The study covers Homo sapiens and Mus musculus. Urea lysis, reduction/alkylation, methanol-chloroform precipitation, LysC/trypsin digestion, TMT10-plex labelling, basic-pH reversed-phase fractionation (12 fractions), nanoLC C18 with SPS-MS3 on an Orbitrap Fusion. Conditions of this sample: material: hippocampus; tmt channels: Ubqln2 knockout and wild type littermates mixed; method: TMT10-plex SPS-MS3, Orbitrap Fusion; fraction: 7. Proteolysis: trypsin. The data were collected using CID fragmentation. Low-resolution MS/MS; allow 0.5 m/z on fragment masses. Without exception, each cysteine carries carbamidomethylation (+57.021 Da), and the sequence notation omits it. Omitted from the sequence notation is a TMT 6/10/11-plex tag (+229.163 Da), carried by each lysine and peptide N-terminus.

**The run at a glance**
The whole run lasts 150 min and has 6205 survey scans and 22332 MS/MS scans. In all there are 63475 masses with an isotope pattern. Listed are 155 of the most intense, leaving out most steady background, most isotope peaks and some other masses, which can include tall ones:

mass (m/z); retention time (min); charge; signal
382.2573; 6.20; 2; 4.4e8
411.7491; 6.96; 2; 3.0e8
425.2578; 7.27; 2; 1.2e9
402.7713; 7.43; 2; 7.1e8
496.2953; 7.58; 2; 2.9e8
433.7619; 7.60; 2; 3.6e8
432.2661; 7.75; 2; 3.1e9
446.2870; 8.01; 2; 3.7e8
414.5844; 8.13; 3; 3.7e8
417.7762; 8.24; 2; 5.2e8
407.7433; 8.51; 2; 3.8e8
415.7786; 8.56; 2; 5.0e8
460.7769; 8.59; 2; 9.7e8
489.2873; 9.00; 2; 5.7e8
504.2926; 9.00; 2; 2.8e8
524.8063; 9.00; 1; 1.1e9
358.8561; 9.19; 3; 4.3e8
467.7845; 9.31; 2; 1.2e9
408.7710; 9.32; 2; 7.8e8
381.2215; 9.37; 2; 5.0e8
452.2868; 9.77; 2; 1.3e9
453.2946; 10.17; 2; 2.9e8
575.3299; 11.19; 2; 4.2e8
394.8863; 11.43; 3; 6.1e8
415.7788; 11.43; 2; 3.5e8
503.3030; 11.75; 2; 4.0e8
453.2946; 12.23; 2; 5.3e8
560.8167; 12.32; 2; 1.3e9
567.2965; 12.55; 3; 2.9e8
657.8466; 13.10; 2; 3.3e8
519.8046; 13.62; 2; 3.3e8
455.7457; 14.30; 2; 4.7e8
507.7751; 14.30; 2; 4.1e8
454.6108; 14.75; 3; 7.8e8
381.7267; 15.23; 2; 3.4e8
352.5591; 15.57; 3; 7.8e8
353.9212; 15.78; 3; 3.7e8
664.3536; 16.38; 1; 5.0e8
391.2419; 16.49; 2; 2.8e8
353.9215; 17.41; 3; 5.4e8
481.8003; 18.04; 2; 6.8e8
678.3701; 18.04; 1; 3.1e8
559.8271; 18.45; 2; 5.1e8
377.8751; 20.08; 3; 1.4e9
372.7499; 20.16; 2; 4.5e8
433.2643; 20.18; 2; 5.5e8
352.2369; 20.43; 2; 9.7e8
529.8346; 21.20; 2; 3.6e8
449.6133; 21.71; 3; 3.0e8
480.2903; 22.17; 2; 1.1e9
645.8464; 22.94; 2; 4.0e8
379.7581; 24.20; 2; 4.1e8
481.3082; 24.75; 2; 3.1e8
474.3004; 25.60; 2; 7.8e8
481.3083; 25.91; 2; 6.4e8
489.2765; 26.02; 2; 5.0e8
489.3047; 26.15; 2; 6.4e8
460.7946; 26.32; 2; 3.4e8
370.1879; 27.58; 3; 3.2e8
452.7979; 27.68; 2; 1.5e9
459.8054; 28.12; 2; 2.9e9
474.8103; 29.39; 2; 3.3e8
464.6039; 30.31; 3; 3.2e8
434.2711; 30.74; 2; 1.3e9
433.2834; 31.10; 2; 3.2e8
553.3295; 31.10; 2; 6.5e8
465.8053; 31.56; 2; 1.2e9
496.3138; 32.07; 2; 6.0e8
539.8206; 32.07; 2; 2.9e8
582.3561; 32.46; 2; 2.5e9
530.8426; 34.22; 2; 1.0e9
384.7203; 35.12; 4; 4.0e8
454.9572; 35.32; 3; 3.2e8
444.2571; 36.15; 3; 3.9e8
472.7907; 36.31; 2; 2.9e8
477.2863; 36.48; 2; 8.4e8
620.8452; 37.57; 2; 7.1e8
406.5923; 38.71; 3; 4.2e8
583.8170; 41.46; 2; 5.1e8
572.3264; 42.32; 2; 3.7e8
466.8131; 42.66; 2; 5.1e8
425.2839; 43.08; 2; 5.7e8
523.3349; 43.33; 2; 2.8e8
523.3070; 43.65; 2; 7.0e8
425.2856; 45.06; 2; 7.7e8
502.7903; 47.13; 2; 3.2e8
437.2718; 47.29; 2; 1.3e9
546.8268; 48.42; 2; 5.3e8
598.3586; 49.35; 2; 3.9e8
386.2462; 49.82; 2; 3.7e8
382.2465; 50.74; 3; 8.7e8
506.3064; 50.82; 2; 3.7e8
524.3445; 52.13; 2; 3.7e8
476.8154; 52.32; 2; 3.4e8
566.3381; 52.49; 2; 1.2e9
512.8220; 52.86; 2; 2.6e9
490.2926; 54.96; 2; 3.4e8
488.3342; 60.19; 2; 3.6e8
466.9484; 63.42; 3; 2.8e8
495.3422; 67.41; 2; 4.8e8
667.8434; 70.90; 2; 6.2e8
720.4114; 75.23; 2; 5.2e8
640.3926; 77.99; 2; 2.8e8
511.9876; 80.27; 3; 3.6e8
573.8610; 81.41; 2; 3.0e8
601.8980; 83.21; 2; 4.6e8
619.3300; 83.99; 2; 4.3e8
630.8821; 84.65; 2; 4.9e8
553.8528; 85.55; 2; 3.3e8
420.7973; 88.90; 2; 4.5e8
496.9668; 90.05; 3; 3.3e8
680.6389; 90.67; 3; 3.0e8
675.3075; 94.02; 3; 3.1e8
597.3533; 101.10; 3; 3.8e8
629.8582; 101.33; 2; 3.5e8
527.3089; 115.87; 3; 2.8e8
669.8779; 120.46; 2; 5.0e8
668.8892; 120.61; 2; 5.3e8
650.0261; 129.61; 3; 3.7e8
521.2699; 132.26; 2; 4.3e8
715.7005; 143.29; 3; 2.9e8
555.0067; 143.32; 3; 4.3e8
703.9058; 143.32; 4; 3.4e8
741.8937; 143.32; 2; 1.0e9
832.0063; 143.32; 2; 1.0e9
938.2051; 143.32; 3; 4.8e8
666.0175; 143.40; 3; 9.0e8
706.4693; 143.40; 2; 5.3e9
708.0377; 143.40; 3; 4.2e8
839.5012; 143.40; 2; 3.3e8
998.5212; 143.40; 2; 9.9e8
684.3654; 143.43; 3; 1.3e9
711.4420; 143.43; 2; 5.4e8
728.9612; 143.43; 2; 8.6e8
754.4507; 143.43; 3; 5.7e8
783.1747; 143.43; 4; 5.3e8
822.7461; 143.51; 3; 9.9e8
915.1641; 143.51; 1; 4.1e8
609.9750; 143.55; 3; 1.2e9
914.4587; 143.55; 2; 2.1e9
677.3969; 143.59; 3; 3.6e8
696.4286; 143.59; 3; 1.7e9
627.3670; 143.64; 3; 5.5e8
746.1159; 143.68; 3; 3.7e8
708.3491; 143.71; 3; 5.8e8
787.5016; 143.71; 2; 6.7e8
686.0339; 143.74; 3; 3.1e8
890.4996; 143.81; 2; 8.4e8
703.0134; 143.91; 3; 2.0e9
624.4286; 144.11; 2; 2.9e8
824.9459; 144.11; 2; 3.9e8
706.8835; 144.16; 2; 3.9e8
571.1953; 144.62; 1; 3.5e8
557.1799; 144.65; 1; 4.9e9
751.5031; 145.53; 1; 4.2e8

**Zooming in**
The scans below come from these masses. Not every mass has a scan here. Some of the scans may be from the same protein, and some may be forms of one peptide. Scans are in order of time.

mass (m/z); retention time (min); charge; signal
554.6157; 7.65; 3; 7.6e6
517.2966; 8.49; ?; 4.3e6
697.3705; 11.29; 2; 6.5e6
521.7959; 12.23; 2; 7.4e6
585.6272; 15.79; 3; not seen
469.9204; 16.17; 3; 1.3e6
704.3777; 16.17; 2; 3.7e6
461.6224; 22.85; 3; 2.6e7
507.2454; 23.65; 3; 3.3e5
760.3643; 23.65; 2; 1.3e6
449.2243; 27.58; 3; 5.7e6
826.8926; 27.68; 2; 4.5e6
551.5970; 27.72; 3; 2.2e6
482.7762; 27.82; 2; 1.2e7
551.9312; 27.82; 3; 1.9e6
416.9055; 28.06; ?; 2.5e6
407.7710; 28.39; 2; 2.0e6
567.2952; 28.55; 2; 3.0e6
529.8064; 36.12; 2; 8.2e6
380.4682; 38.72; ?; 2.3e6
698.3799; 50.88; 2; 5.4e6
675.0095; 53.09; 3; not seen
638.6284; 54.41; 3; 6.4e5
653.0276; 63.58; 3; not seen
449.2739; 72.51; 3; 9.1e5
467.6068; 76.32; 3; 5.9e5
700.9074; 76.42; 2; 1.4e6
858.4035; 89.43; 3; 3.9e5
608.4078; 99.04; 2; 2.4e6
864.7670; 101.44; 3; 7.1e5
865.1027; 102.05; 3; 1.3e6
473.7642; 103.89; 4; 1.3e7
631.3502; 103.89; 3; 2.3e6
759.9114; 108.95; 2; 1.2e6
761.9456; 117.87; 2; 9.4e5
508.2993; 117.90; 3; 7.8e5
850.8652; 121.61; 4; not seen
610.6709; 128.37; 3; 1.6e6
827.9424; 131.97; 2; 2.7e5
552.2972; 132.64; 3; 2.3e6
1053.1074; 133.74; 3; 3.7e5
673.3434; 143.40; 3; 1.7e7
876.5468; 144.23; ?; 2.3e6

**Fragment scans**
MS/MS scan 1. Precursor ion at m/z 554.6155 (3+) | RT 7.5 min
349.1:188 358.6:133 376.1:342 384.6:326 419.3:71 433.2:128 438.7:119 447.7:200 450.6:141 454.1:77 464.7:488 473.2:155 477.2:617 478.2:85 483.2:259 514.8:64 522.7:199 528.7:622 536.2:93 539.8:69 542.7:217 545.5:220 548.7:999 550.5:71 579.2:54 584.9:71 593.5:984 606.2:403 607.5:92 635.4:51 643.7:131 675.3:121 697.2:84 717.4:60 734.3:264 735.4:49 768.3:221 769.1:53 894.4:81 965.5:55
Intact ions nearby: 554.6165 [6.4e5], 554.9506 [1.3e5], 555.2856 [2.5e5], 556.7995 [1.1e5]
Interpreted peaks:
y1 +K: 376.1
y2 +T: 477.2
y3 +E: 606.2
y4 +Q: 734.3
y5 +C: 894.4
y5^2+: 447.7
y6 +A: 965.5
y6^2+: 483.2
b2 +SH: 454.1
b4 +NE: 697.2
b4^2+: 349.1
b5 +A: 768.3
b5^2+: 384.6
b6^2+ +C: 464.7
b7^2+ +Q: 528.7
b8^2+ +E: 593.5
b9^2+ +T: 643.7
y5-H2O^2+: 438.7
precursor-H2O^3+: 548.7
y2 iso1: 478.2
y4 iso1: 735.4
b5 iso1: 769.1
Call: SHNEACQETK
Probability correct: 99%

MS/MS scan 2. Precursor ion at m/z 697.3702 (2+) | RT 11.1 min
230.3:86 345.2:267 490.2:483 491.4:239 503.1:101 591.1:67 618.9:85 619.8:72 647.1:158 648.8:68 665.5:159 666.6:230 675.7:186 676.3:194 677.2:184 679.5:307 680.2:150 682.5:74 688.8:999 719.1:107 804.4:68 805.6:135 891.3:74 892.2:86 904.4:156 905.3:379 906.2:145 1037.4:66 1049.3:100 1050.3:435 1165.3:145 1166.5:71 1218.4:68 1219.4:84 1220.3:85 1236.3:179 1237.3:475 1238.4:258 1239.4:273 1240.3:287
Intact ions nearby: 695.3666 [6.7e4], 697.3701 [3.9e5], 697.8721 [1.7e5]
Interpreted peaks:
y3 +GGK: 490.2
y5 +GE: 676.3
y7 +GA: 804.4
y8 +S: 891.3
y10 +GT: 1049.3
b1 +D: 345.2
b3 +GT: 503.1
b5 +SG: 647.1
b8 +AGE: 904.4
Call: DGTSGAGEGGK
Probability correct: 99%

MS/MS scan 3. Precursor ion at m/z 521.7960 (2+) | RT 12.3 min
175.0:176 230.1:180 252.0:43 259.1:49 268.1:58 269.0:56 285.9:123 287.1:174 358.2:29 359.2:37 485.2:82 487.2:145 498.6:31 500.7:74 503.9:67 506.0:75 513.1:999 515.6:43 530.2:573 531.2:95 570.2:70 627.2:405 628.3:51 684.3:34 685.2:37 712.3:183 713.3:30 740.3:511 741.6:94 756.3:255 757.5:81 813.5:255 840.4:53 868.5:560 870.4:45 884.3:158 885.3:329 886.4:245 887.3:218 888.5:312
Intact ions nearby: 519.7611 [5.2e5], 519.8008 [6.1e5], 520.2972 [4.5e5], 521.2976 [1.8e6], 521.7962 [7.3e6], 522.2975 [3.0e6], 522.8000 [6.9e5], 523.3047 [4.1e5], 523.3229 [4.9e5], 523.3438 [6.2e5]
Interpreted peaks:
y1 +R: 175.0
y5: 530.2
y7 +PE: 756.3
b1 +G: 287.1
b4 +PEG: 570.2
b5 +G: 627.2
b6 +I: 740.3
b7 +Q: 868.5
y2-NH3: 285.9
a1: 259.1
a3: 485.2
a6: 712.3
a7: 840.4
y5 iso1: 531.2
b5 iso1: 628.3
y7 iso1: 757.5
Call: GPEGGIQR
Probability correct: 98%

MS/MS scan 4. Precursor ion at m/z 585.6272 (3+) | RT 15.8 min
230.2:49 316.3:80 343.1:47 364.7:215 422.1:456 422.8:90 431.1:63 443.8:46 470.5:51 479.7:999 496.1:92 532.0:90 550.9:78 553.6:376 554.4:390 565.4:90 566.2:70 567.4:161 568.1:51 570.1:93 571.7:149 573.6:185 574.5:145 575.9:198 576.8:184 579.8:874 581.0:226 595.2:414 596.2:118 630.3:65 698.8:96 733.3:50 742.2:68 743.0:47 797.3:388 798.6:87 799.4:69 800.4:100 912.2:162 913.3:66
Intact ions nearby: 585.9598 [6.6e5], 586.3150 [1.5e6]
Interpreted peaks:
y4: 496.1
y5 +V: 595.2
y7 +SD: 797.3
y8 +D: 912.2
b1 +L: 343.1
b4^2+ +NRD: 364.7
b5^2+ +D: 422.1
b6^2+ +D: 479.7
b9^2+ +SDV: 630.3
b10^2+ +H: 698.8
b11^2+ +S: 742.2
b11-H2O^2+: 733.3
y10^2+ or b8-H2O^2+: 571.7
precursor-H2O^3+: 579.8
y5 iso1: 596.2
y8 iso1: 913.3
Call: LNRDDDSDVHSPR
Probability correct: 99%

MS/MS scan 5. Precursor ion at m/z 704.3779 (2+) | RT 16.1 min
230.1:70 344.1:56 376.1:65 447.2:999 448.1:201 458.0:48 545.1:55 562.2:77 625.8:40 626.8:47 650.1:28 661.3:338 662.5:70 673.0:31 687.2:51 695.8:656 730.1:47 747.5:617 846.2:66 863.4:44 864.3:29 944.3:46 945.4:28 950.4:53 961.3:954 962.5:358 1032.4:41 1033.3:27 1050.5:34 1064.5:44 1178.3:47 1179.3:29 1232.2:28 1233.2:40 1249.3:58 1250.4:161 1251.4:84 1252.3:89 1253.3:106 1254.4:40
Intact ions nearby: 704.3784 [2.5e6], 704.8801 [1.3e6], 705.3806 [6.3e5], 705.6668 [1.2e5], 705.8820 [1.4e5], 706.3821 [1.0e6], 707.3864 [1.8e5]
Interpreted peaks:
y1 +K: 376.1
y2 +A: 447.2
y3 +D: 562.2
y4 +V: 661.3
y6 +SD: 863.4
y7 +S: 950.4
y8 +N: 1064.5
b1 +N: 344.1
b2 +N: 458.0
b6: 846.2
b7 +D: 961.3
b8 +A: 1032.4
b5-NH3: 730.1
b7-NH3: 944.3
y2 iso1: 448.1
y6 iso1: 864.3
b7-NH3 iso1: 945.4
b8 iso1: 1033.3
Call: NNSSDVDAK
Probability correct: 99%

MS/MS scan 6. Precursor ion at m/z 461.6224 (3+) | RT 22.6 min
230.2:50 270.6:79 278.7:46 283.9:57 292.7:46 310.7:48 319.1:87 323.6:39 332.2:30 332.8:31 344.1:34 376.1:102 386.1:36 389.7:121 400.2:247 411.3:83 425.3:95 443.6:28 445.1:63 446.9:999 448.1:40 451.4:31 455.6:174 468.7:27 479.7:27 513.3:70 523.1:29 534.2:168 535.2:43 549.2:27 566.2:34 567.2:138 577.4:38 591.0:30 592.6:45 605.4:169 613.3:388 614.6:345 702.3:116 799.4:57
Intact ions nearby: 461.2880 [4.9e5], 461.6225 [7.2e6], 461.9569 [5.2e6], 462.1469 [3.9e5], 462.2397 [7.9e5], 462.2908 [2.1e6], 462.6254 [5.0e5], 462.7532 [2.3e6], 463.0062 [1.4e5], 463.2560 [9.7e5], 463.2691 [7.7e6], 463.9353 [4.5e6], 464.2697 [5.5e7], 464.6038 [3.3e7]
Interpreted peaks:
y1 +K: 376.1
y2 +A: 446.9
y3 +S: 534.2
y4 +A: 605.4
y5 +P: 702.3
y6 +P: 799.4
y6^2+: 400.2
b1 +R: 386.1
b5^2+: 389.7
b6^2+ +A: 425.3
b7^2+ +S: 468.7
b3-H2O: 566.2
b3-NH3: 567.2
precursor-H2O^3+: 455.6
y2 iso1: 448.1
y3 iso1: 535.2
Call: RPTPPASAK
Probability correct: 99%

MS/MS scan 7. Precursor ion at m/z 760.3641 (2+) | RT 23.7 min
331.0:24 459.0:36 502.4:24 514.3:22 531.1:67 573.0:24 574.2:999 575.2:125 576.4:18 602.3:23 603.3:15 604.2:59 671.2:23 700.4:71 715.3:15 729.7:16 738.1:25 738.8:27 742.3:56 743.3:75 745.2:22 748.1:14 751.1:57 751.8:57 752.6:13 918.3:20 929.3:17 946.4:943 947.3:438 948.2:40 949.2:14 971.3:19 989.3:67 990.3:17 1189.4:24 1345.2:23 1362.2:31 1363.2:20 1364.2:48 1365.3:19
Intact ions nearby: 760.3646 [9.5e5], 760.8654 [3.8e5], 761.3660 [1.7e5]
Interpreted peaks:
y5: 602.3
y8 +PCS: 946.4
y10 +QD: 1189.4
b1 +T: 331.0
b2 +Q: 459.0
b3 +D: 574.2
b6 +PCS: 918.3
b7 +A: 989.3
y4-NH3: 514.3
b7-H2O: 971.3
b3 iso1: 575.2
y8 iso1: 947.3
b7 iso1: 990.3
Call: TQDPCSAPQMR
Probability correct: 99%

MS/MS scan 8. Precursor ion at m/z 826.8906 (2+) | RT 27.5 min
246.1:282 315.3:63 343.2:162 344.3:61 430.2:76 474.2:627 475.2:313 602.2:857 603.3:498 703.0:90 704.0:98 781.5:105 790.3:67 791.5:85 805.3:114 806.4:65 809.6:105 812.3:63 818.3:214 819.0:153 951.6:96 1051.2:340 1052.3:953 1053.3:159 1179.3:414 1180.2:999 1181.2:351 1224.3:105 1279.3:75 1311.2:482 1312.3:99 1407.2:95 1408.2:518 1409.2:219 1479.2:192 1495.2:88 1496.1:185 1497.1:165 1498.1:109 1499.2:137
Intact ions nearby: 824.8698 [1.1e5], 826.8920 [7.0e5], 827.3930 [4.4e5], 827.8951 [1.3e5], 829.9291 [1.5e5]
Interpreted peaks:
y2 +AR: 246.1
y4 +VE: 474.2
y8: 790.3
y10 +TC: 1051.2
b1 +I: 343.2
b2 +S: 430.2
b4 +GD: 602.2
b10: 1179.3
a1: 315.3
y7 or b5: 703.0
Call: ISGDTCSGGDVEAR
Probability correct: 99%

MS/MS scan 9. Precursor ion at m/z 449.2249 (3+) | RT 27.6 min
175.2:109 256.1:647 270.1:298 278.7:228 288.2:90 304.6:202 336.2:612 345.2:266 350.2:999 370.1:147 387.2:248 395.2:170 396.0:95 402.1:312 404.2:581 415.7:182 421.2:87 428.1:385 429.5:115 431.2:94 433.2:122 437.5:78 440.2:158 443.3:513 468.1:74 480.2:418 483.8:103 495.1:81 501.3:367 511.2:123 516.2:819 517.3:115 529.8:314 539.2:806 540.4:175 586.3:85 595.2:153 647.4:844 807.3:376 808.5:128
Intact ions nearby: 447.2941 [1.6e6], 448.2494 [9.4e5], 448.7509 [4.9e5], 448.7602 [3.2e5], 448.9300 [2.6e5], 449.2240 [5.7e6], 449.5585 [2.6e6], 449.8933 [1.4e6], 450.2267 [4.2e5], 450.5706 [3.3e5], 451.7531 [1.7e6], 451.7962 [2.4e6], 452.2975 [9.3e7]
Interpreted peaks:
y1 +R: 175.2
y2 +I: 288.2
y3 +V: 387.2
y4 +E: 516.2
y6 +CM: 807.3
y6^2+: 404.2
y8^2+ +GH: 501.3
b1 +D: 345.2
b2 +G: 402.1
b3 +H: 539.2
b4^2+ +C: 350.2
b5^2+ +M: 415.7
b6^2+ +E: 480.2
b7^2+ +V: 529.8
b8^2+ +I: 586.3
y6-H2O^2+: 395.2
a3: 511.2
y2-H2O or b3^2+: 270.1
precursor-H2O^3+: 443.3
y4 iso1: 517.3
Call: DGHCMEVIR
Probability correct: 99%

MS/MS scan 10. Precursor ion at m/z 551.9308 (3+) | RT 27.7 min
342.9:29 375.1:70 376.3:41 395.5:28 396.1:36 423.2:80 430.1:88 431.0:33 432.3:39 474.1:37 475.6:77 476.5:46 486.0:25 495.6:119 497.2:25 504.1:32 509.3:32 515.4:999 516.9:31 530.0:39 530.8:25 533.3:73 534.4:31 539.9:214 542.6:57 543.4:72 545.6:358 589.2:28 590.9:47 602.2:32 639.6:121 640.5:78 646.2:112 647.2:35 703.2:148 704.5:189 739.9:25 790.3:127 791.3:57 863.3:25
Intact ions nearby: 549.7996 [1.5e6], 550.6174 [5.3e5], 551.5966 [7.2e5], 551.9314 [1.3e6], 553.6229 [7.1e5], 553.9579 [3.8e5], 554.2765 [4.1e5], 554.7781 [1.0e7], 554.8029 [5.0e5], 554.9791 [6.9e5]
Interpreted peaks:
y3 +EAR: 375.1
y4 +V: 474.1
y5 +D: 589.2
y6 +G: 646.2
y8 +SG: 790.3
b2 +IS: 430.1
b4 +GD: 602.2
b6 +TC: 863.3
b11^2+: 639.6
b12^2+ +E: 704.5
b8-H2O^2+ or b8-NH3^2+: 495.6
y7 or b5: 703.2
precursor-H2O^3+: 545.6
b2 iso1: 431.0
y6 iso1: 647.2
y8 iso1: 791.3
Call: ISGDTCSGGDVEAR selected as M+1
Probability correct: 99%

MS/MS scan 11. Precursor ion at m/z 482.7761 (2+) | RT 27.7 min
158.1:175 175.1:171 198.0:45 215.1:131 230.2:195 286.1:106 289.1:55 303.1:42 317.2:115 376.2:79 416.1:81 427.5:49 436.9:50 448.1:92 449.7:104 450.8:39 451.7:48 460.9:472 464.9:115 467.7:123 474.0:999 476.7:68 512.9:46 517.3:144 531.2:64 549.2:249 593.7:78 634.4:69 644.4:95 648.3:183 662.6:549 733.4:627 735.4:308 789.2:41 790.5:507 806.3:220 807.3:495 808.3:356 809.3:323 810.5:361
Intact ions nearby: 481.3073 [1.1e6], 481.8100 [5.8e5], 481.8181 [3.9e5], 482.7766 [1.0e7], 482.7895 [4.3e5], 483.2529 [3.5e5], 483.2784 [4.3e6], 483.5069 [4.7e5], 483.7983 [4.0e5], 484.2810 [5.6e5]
Interpreted peaks:
y1 +R: 175.1
y3 +AG: 303.1
y4 +L: 416.1
y5 +T: 517.3
y6 +M: 648.3
b1 +S: 317.2
b2 +M: 448.1
b3 +T: 549.2
b4 +L: 662.6
b5 +A: 733.4
b6 +G: 790.5
y1-NH3: 158.1
y2-NH3: 215.1
y3-NH3: 286.1
b3-H2O: 531.2
b4-H2O: 644.4
a1: 289.1
a4: 634.4
precursor-H2O^2+: 474.0
Call: SMTLAGR
Probability correct: 99%

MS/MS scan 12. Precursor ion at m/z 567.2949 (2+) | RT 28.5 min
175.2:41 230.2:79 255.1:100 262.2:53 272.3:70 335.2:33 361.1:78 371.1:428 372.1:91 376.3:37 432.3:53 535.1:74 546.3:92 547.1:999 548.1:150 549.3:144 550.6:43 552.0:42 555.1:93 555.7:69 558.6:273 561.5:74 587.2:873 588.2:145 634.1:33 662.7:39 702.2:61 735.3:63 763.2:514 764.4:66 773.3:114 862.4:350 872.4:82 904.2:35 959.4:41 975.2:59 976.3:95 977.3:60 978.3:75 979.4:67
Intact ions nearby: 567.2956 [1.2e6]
Interpreted peaks:
y1 +R: 175.2
y2 +P: 272.3
y3 +V: 371.1
y5 +SE: 587.2
y6 +D: 702.2
y7 +A: 773.3
b1 +M: 361.1
b2 +A: 432.3
b3 +D: 547.1
b4 +S: 634.1
b5 +E: 763.2
b6 +V: 862.4
b7 +P: 959.4
y2-NH3: 255.1
a5: 735.3
y3 iso1: 372.1
b3 iso1: 548.1
y5 iso1: 588.2
b5 iso1: 764.4
Call: MADSEVPR
Probability correct: 99%

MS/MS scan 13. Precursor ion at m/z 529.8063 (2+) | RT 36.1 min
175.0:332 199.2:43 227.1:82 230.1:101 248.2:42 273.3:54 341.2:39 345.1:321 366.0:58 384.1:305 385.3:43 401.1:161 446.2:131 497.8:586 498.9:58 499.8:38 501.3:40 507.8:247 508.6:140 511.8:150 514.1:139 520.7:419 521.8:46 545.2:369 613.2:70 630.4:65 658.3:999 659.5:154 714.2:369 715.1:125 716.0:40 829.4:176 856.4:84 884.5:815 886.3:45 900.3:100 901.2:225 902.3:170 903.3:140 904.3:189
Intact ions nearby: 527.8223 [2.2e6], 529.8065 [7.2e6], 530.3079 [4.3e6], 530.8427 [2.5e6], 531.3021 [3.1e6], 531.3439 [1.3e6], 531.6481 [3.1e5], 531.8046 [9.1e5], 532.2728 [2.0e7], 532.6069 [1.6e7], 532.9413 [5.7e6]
Interpreted peaks:
y1 +R: 175.0
y3 +PE: 401.1
y4 +L: 514.1
y5 +V: 613.2
y6 +T: 714.2
b1 +D: 345.1
b2 +T: 446.2
b3 +V: 545.2
b4 +L: 658.3
b6 +PE: 884.5
y3-NH3: 384.1
a6: 856.4
precursor-H2O^2+: 520.7
y6 iso1: 715.1
Call: DTVLPER
Probability correct: 95%

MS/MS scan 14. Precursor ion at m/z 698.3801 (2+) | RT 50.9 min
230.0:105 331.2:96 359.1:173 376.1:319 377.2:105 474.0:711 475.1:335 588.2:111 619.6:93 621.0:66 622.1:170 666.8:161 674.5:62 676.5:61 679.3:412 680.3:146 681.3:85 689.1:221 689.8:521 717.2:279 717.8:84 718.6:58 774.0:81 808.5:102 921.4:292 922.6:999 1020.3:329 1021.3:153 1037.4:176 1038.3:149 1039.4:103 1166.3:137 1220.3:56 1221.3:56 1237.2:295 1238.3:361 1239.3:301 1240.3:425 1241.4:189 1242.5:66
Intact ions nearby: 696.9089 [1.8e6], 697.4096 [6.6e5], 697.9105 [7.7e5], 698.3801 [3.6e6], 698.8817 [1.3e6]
Interpreted peaks:
y1 +K: 376.1
y4 +GFV: 679.3
y5 +E: 808.5
y7 +DN: 1037.4
b1 +E: 359.1
b2 +D: 474.0
b3 +N: 588.2
b4 +E: 717.2
b6 +GF: 921.4
b7 +V: 1020.3
y1 iso1: 377.2
y4 iso1: 680.3
b7 iso1: 1021.3
Call: EDNEGFVK
Probability correct: 99%

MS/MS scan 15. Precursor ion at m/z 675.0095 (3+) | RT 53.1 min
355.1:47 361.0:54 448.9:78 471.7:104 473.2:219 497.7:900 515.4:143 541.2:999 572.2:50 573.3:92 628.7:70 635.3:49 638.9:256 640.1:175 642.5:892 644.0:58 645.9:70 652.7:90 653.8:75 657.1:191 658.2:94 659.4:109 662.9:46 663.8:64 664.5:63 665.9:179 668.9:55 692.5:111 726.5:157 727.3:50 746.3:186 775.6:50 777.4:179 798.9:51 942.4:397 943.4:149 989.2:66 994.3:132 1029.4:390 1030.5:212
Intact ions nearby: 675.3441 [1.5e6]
Interpreted peaks:
y2 +PK: 473.2
y6: 994.3
y6^2+: 497.7
y7^2+ +S: 541.2
b4: 572.2
b6 +SS: 746.3
b8 +PV: 942.4
b8^2+: 471.7
b9 +S: 1029.4
b9^2+: 515.4
b12^2+ +PQE: 692.5
y11^2+ or b13-H3PO4^2+: 726.5
precursor-H3PO4^3+: 642.5
precursor-H2O^3+: 668.9
b8 iso1: 943.4
b9 iso1: 1030.5
Call: GTPSSSPVSPQES(ph)PK
Probability correct: 98%

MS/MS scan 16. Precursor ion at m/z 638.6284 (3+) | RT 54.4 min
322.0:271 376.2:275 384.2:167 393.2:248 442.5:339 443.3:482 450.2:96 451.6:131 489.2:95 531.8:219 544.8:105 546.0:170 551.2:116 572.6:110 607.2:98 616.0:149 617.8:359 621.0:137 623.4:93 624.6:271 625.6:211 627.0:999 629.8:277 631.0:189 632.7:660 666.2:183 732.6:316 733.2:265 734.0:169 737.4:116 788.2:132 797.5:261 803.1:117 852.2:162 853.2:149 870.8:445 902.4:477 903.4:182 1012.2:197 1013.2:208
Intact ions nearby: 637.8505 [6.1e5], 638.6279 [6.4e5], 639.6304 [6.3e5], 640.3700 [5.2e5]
Interpreted peaks:
y2 +FR: 322.0
y3 +Q: 450.2
y4 +T: 551.2
y5 +D: 666.2
y6 +A: 737.4
y7 +D: 852.2
y8 +C: 1012.2
y10^2+ +TV: 607.2
b5: 803.1
b6 +V: 902.4
b7^2+ +C: 531.8
b9^2+ +DA: 624.6
b11^2+ +DT: 732.6
b13^2+ +QF: 870.8
precursor-H2O^3+: 632.7
b6 iso1: 903.4
Call: NCPTTVCDADTQFR
Probability correct: 99%

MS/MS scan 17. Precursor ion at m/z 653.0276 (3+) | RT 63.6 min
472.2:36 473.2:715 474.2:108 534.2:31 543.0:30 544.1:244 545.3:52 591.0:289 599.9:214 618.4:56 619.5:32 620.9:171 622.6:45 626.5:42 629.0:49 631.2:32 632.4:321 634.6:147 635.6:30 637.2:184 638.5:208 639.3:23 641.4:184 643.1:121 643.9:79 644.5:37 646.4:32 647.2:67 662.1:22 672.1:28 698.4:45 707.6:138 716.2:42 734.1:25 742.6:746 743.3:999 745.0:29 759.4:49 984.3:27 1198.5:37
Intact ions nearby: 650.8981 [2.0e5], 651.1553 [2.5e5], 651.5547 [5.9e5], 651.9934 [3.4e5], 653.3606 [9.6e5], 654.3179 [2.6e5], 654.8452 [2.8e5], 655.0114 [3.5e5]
Interpreted peaks:
y2 +PK: 473.2
y3 +A: 544.1
y5 +SQ: 759.4
b7: 984.3
b9 +TL: 1198.5
b9^2+: 599.9
b10^2+ +S: 643.1
b12^2+ +QA: 743.3
b8-H2O^2+: 534.2
b9-H2O^2+: 591.0
b10-H2O^2+ or b10-NH3^2+: 634.6
b11^2+ or y11-H2O^2+: 707.6
y2 iso1: 474.2
y3 iso1: 545.3
Call: AQPAEEETLSQAPK
Probability correct: 90%

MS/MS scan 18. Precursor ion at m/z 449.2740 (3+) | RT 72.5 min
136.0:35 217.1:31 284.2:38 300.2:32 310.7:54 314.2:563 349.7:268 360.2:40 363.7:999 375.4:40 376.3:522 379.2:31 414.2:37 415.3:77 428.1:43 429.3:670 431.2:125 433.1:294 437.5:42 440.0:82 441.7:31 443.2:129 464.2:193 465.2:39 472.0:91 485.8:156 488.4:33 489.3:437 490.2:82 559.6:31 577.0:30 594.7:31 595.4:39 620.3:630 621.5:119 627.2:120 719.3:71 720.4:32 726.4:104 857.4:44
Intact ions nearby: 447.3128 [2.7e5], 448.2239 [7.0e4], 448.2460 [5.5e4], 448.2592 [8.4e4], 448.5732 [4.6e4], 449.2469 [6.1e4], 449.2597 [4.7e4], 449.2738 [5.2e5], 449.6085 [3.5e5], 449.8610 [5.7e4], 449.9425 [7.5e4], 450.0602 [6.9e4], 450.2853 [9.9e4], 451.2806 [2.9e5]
Interpreted peaks:
y1 +K: 376.3
y2 +I: 489.3
y3 +M: 620.3
y3^2+: 310.7
y4 +V: 719.3
y4^2+: 360.2
y5^2+ +Y: 441.7
b2 +PH: 464.2
b3 +Y: 627.2
b3^2+: 314.2
b4 +V: 726.4
b4^2+: 363.7
b5 +M: 857.4
b5^2+: 429.3
b6^2+ +I: 485.8
y5-NH3^2+ or y5-H2O^2+: 433.1
precursor-H2O^3+: 443.2
imm Y: 136.0
b2 iso1: 465.2
y2 iso1: 490.2
y3 iso1: 621.5
y4 iso1: 720.4
Call: PHYVMIK
Probability correct: 99%

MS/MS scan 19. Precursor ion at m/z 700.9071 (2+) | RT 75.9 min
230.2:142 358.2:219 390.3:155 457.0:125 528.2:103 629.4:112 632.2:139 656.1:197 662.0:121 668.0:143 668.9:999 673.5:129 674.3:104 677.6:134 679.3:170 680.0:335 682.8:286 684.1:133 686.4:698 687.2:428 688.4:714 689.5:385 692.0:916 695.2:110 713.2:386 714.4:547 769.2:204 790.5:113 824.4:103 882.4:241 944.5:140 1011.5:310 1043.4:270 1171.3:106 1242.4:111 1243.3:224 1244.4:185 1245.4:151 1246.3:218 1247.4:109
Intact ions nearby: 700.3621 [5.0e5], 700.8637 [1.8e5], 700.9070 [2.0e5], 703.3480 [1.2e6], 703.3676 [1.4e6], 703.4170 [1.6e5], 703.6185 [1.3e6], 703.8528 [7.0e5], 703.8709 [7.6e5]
Interpreted peaks:
y3 +SQR: 390.3
y5 +LE: 632.2
y8 +AQI: 944.5
y9 +V: 1043.4
b1 +Q: 358.2
b2 +V: 457.0
b3 +A: 528.2
b4 +Q: 656.1
b5 +I: 769.2
b6 +L: 882.4
b7 +E: 1011.5
precursor-H2O^2+: 692.0
Call: QVAQILESQR
Probability correct: 99%

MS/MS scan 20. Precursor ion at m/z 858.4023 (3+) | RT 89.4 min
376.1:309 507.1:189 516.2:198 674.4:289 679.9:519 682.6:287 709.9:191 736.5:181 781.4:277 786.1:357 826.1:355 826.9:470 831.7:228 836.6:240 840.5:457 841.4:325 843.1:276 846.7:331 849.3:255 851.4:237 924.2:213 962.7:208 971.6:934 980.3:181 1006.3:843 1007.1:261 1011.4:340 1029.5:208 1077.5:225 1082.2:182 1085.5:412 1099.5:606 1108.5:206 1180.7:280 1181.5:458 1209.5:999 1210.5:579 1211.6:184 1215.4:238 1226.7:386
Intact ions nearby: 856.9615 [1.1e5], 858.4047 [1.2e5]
Interpreted peaks:
y3 +YGH: 376.1
y7: 851.4
y10 +SQC: 1226.7
y11^2+ +H: 682.6
b13^2+: 674.4
b19^2+: 1006.3
b20^2+ +W: 1099.5
b21^2+ +Y: 1181.5
b22^2+ +G: 1209.5
y20-H2O^2+: 1029.5
y8 or b10: 1011.4
Call: GPNGASAGVAAQHSQCFAAWYGH
Probability correct: 99%

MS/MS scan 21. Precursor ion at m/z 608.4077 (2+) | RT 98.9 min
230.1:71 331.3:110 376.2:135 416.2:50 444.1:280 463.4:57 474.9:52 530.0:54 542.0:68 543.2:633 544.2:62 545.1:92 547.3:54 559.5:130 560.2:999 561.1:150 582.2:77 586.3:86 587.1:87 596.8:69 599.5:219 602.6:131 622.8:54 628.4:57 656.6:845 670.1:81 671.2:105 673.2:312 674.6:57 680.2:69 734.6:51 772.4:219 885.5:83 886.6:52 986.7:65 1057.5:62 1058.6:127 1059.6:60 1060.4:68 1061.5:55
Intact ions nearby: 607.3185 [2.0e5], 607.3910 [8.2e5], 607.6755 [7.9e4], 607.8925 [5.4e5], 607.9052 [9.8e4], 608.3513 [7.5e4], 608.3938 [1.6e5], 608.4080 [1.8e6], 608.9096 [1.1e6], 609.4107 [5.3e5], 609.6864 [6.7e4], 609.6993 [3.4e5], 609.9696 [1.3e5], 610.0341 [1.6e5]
Interpreted peaks:
y1 +K: 376.2
y3 +PS: 560.2
y4 +I: 673.2
y5 +V: 772.4
y6 +L: 885.5
b2 +TL: 444.1
b3 +V: 543.2
a2: 416.2
a4: 628.4
precursor-H2O^2+: 599.5
b3 iso1: 544.2
y3 iso1: 561.1
y6 iso1: 886.6
Call: TLVIPSK
Probability correct: 99%

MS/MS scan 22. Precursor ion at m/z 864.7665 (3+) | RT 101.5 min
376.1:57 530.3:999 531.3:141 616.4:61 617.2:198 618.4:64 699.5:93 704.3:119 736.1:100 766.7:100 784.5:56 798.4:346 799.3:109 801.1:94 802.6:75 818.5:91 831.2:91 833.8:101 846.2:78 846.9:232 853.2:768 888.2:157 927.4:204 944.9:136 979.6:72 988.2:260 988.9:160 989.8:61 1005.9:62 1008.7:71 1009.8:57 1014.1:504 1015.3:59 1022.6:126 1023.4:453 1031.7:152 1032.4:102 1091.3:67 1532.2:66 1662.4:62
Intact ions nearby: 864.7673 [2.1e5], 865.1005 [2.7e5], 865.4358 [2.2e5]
Interpreted peaks:
y1 +K: 376.1
y3 +PG: 530.3
y4 +S: 617.2
y5 +S: 704.3
y6 +N: 818.5
y13^2+: 833.8
b4: 699.5
b5 +V: 798.4
b6 +E: 927.4
b11^2+: 766.7
b12^2+ +E: 831.2
b13^2+ +L: 888.2
b14^2+ +N: 944.9
b15^2+ +S: 988.2
b16^2+ +S: 1031.7
b15-H2O^2+: 979.6
b16-H2O^2+: 1023.4
y3 iso1: 531.3
b5 iso1: 799.3
Call: DQLLVESCDNEELNSSPGK
Probability correct: 99%

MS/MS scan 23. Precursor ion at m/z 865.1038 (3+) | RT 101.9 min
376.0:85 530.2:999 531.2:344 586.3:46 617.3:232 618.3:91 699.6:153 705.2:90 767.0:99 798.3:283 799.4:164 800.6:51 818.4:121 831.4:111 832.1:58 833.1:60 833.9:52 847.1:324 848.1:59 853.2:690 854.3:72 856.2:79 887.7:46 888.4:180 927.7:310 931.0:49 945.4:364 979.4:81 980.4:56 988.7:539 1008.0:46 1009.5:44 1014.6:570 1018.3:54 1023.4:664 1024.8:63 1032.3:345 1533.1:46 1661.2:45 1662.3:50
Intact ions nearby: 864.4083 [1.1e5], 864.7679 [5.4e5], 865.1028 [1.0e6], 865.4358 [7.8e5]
Interpreted peaks:
y1 +K: 376.0
y3 +PG: 530.2
y4 +S: 617.3
y6 +NS: 818.4
b3 +DQL: 586.3
b4 +L: 699.6
b5 +V: 798.3
b6 +E: 927.7
b7 +S: 1014.6
b11^2+: 767.0
b12^2+ +E: 831.4
b13^2+ +L: 887.7
b14^2+ +N: 945.4
b15^2+ +S: 988.7
b16^2+ +S: 1032.3
b15-H2O^2+: 979.4
y3 iso1: 531.2
y4 iso1: 618.3
b5 iso1: 799.4
Call: DQLLVESCDNEELNSSPGK selected as M+1
Probability correct: 95%

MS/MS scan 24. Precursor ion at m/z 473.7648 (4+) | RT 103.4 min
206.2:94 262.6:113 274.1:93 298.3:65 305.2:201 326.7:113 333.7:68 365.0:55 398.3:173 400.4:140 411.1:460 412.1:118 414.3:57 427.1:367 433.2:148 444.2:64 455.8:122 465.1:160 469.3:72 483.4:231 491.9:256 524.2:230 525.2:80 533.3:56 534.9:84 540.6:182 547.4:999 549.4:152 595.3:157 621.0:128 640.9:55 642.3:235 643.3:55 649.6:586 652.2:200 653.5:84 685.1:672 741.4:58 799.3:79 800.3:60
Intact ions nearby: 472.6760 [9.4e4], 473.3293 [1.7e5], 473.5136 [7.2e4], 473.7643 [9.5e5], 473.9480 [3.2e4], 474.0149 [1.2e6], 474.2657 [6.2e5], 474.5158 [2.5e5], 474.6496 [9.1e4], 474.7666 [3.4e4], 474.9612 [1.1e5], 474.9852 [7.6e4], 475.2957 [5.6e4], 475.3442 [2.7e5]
Interpreted peaks:
y2 +VR: 274.1
y3 +H: 411.1
y3^2+: 206.2
y4 +I: 524.2
y4^2+: 262.6
y5 +A: 595.3
y5^2+: 298.3
y6 +G: 652.2
y6^2+: 326.7
y7 +F: 799.3
y7^2+: 400.4
y10^2+ +GLQ: 549.4
y12^2+ +GE: 642.3
b3^2+ +LEH: 305.2
b4^2+ +G: 333.7
b5^2+ +E: 398.3
b6^2+ +G: 427.1
b7^2+ +L: 483.4
b8^2+ +Q: 547.4
b9^2+ +F: 621.0
b10^2+ +G: 649.6
b11^2+ +A: 685.1
b12^2+ +I: 741.4
a2: 444.2
precursor-H2O^4+: 469.3
y3 iso1: 412.1
y4 iso1: 525.2
Call: LEHGEGLQFGAIHVR
Probability correct: 99%

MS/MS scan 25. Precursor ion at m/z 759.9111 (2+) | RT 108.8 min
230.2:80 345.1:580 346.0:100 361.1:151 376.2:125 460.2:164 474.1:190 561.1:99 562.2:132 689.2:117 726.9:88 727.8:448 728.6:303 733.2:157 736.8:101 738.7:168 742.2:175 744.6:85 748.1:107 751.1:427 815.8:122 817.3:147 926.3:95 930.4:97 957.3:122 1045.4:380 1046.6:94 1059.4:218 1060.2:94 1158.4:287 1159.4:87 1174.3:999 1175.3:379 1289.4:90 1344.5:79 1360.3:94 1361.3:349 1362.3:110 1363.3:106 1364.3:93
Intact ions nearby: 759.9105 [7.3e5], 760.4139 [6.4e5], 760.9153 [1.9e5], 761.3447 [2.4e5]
Interpreted peaks:
y3 +LGR: 345.1
y4 +D: 460.2
y9: 1045.4
y10 +I: 1158.4
b1 +M: 361.1
b2 +I: 474.1
b3 +S: 561.1
b4 +Q: 689.2
b5 +Q: 817.3
b6 +L: 930.4
b7 +E: 1059.4
b8 +D: 1174.3
b10 +LG: 1344.5
precursor-H2O^2+: 751.1
y9 iso1: 1046.6
y10 iso1: 1159.4
b8 iso1: 1175.3
Call: MISQQLEDLGR
Probability correct: 99%

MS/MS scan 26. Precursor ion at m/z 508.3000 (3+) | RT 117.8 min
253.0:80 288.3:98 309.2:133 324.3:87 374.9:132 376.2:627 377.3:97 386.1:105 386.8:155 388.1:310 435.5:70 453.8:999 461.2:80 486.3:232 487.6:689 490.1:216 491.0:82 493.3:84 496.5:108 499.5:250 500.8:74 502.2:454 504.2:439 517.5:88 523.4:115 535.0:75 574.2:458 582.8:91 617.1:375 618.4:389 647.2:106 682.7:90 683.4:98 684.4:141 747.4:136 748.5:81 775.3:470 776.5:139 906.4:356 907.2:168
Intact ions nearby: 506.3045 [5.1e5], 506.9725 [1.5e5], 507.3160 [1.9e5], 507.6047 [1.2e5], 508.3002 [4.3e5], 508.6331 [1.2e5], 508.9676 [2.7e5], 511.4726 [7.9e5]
Interpreted peaks:
y1 +K: 376.2
y2 +Q: 504.2
y2^2+: 253.0
y3^2+ +L: 309.2
y4^2+ +M: 374.9
b4: 647.2
b4^2+: 324.3
b5 +Q: 775.3
b5^2+: 388.1
b6 +M: 906.4
b6^2+: 453.8
b8^2+ +LQ: 574.2
y2-H2O: 486.3
precursor-H2O^3+: 502.2
y1 iso1: 377.3
b6 iso1: 907.2
Call: NVGFQMLQK
Probability correct: 99%

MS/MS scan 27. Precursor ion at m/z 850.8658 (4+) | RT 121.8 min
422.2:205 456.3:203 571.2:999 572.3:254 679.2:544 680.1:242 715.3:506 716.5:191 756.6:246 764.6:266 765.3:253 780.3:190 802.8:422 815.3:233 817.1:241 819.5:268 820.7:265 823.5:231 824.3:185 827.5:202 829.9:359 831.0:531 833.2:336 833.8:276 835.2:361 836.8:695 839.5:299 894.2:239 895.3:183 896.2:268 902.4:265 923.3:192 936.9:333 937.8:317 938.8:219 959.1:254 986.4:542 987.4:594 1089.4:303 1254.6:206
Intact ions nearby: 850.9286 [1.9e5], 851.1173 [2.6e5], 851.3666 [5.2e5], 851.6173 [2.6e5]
Interpreted peaks:
y3 +CSR: 422.2
y5 +QE: 679.2
y14^2+: 836.8
y16^2+ +EA: 936.9
y17^2+ +V: 986.4
b2 +LL: 456.3
b3 +D: 571.2
b5 +PP: 765.3
b3 iso1: 572.3
y5 iso1: 680.1
Call: LLDPPECGNGFVEAGEECDCGSVQECSR
Probability correct: 90%

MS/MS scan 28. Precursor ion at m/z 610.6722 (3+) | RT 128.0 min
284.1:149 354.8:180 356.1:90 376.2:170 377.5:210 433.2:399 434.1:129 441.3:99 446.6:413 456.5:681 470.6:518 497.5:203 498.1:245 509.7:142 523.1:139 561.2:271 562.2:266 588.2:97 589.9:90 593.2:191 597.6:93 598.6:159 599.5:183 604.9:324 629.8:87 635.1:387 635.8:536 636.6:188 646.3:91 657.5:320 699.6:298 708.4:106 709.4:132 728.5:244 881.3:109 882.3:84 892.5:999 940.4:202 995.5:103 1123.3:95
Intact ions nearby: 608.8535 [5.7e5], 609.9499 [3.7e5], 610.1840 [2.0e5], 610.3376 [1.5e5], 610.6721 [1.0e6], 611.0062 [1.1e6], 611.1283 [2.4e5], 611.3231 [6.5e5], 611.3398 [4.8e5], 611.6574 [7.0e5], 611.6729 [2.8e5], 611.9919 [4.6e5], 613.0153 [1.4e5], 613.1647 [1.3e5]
Interpreted peaks:
y1 +K: 376.2
y2 +G: 433.2
y3 +Q: 561.2
y4 +F: 708.4
y4^2+: 354.8
b6: 881.3
b6^2+: 441.3
b7^2+ +L: 498.1
b9^2+ +QF: 635.8
b10^2+ +Q: 699.6
b4-NH3: 646.3
precursor-H2O^3+: 604.9
y2 iso1: 434.1
Call: MSSQAFLQFQGK
Probability correct: 90%

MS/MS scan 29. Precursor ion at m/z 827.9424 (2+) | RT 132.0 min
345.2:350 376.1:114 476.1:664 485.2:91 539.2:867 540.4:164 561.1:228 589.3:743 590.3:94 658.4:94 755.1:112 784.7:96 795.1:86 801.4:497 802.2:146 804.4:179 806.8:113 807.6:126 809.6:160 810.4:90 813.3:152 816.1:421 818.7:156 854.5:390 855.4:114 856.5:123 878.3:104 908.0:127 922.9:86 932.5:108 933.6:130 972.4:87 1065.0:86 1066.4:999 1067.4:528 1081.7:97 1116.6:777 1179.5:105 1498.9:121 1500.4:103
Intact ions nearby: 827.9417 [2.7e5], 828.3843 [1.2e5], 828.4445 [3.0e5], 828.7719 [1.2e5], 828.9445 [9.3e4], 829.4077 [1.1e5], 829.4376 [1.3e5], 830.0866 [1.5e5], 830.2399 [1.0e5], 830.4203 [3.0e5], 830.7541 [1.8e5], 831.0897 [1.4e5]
Interpreted peaks:
y1 +K: 376.1
y2 +Y: 539.2
y5 +LSD: 854.5
y6^2+ +D: 485.2
y7 +P: 1066.4
y8 +I: 1179.5
b1 +D: 345.2
b2 +M: 476.1
b3 +I: 589.3
b5 +PD: 801.4
b8 +LSD: 1116.6
a3: 561.1
a4: 658.4
precursor-H2O^2+: 818.7
y2 iso1: 540.4
b3 iso1: 590.3
b5 iso1: 802.2
y5 iso1: 855.4
y7 iso1: 1067.4
Call: DMIPDLSDYK
Probability correct: 99%

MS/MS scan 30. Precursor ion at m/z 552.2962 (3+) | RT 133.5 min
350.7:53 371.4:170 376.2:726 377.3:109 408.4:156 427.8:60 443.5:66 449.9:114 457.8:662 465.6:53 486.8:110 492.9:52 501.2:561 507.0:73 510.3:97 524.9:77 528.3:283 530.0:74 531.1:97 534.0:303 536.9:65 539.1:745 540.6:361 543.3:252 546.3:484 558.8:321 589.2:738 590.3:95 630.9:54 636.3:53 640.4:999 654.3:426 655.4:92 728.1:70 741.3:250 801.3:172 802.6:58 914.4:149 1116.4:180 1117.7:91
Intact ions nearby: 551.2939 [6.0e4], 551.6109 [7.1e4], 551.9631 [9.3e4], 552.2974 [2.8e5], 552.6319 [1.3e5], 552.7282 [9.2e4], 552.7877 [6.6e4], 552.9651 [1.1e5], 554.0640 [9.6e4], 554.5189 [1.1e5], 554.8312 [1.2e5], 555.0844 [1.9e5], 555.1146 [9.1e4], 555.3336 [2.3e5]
Same neutral mass as scan 29, at another charge, but 2 min later. The peaks in common include scan 29's b3, b5, b8, y1 and y2.
Interpreted peaks:
y1 +K: 376.2
y2 +Y: 539.1
y3 +D: 654.3
y4 +S: 741.3
y4^2+: 371.4
y5^2+ +L: 427.8
y7^2+ +PD: 534.0
b3 +DMI: 589.2
b5 +PD: 801.3
b6 +L: 914.4
b6^2+: 457.8
b7^2+ +S: 501.2
b8 +D: 1116.4
b8^2+: 558.8
b9^2+ +Y: 640.4
y3-H2O: 636.3
precursor-H2O^3+: 546.3
y1 iso1: 377.3
y3 iso1: 655.4
Call: DMIPDLSDYK
Probability correct: 99%

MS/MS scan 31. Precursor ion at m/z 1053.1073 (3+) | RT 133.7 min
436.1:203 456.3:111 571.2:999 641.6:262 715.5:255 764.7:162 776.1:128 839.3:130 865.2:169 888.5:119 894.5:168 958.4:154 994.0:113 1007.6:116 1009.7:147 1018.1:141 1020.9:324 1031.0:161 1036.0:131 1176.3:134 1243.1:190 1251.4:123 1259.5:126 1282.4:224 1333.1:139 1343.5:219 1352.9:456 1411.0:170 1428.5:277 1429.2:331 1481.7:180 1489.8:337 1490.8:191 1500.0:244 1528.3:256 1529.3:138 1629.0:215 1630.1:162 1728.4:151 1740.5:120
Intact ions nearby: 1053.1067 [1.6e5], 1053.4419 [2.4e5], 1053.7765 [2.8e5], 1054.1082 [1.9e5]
Compared with scan 27, the neutral mass is about 243.13 Da lighter. Recurring here: scan 27's b2 and b3. Moved by the same mass: that scan's y5 to 436.1 (y3 here).
Interpreted peaks:
y3 +QEC: 436.1
y7: 839.3
y10 +ECD: 1243.1
y12 +GE: 1429.2
y15 +VEA: 1728.4
b2 +LL: 456.3
b3 +D: 571.2
b6 +PPE: 894.5
b10: 1282.4
b10^2+: 641.6
b12^2+ +FV: 764.7
b14^2+ +EA: 865.2
b25^2+: 1489.8
b21-H2O^2+: 1259.5
b23-H2O^2+ or b23-NH3^2+: 1352.9
Call: LLDPPECGNGFVEAGEECDCGSVQEC
Probability correct: 90%

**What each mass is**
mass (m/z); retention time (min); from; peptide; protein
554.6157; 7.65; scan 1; SHNEACQETK; Lemd3
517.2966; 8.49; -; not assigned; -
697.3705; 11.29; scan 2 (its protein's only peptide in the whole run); DGTSGAGEGGK; Dnajb14 (rests on one peptide)
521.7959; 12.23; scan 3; GPEGGIQR; Arhgef25
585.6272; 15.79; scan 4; LNRDDDSDVHSPR; Sorbs1
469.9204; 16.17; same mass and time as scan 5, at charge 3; NNSSDVDAK; Ctif
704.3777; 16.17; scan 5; NNSSDVDAK; Ctif
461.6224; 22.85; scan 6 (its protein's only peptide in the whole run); RPTPPASAK; Cacnb1 (rests on one peptide)
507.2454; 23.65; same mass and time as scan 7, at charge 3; TQDPCSAPQMR; Utrn
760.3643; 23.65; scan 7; TQDPCSAPQMR; Utrn
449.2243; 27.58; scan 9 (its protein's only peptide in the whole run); DGHCMEVIR; Zng1 (rests on one peptide)
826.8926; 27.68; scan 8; ISGDTCSGGDVEAR; Sorl1
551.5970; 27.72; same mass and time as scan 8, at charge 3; ISGDTCSGGDVEAR; Sorl1
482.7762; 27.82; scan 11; SMTLAGR; Ralgapa1
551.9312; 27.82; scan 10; ISGDTCSGGDVEAR selected as M+1; Sorl1
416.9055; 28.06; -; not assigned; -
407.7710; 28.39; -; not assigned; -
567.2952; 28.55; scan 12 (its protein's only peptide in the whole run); MADSEVPR; Sympk (rests on one peptide)
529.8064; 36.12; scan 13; DTVLPER; Ctif
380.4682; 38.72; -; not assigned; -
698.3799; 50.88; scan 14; EDNEGFVK; Spag9
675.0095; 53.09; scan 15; GTPSSSPVSPQES(ph)PK; Sorbs1
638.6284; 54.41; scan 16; NCPTTVCDADTQFR; Sorl1
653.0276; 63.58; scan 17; AQPAEEETLSQAPK; Arhgef25
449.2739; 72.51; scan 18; PHYVMIK; Ralgapa1
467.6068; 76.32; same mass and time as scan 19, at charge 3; QVAQILESQR; Arhgef25
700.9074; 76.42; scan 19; QVAQILESQR; Arhgef25
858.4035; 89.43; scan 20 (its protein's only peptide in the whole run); GPNGASAGVAAQHSQCFAAWYGH; Pdhb (rests on one peptide)
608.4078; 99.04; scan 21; TLVIPSK; Lemd3
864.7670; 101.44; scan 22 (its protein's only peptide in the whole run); DQLLVESCDNEELNSSPGK; Arhgef26 (rests on one peptide)
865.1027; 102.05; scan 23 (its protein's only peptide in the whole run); DQLLVESCDNEELNSSPGK selected as M+1; Arhgef26 (rests on one peptide)
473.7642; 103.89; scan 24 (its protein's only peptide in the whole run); LEHGEGLQFGAIHVR; Haghl (rests on one peptide)
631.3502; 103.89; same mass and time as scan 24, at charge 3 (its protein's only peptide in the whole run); LEHGEGLQFGAIHVR; Haghl (rests on one peptide)
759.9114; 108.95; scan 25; MISQQLEDLGR; Utrn
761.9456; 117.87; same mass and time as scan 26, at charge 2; NVGFQMLQK; Sugp2
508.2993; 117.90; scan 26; NVGFQMLQK; Sugp2
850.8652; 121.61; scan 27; LLDPPECGNGFVEAGEECDCGSVQECSR; Adam11
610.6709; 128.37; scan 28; MSSQAFLQFQGK; Ralgapa1
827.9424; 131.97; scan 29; DMIPDLSDYK; Opa1
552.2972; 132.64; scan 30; DMIPDLSDYK; Opa1
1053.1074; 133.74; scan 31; LLDPPECGNGFVEAGEECDCGSVQEC; Adam11
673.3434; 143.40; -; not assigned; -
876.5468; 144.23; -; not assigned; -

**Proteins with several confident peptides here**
- Scans 1 and 21: 2 peptides of Inner nuclear membrane protein Man1 (Lemd3, Q9WU40). These scans cover residues 689-698 and 767-773 of its 921 residues.
- Scans 3, 17 and 19: 3 peptides of Rho guanine nucleotide exchange factor 25 (Arhgef25, Q9CWR0). These scans cover residues 174-187, 475-482 and 499-508 of its 618 residues.
- Scans 4 and 15: 2 peptides of Sorbin and SH3 domain-containing protein 1 (Sorbs1, Q62417). These scans cover residues 50-64 and 240-252 of its 1290 residues.
- Scans 5 and 13: 2 peptides of CBP80/20-dependent translation initiation factor (Ctif, Q6PEE2). These scans cover residues 327-333 and 386-394 of its 600 residues.
- Scans 7 and 25: 2 peptides of Utrophin (Utrn, E9Q6R7). These scans cover residues 782-792 and 2186-2196 of its 3430 residues.
- Scans 8, 10 and 16: 2 peptides of Sortilin-related receptor (Sorl1, O88307). These scans cover residues 731-744 and 1111-1124 of its 2215 residues.
- Scans 11, 18 and 28: 3 peptides of Ral GTPase-activating protein subunit alpha-1 (Ralgapa1, Q6GYP7). These scans cover residues 276-282, 595-606 and 608-614 of its 2035 residues.
- Scans 27 and 31: 2 peptides of Disintegrin and metalloproteinase domain-containing protein 11 (Adam11, Q9R1V4). These scans cover residues 445-472 of its 773 residues.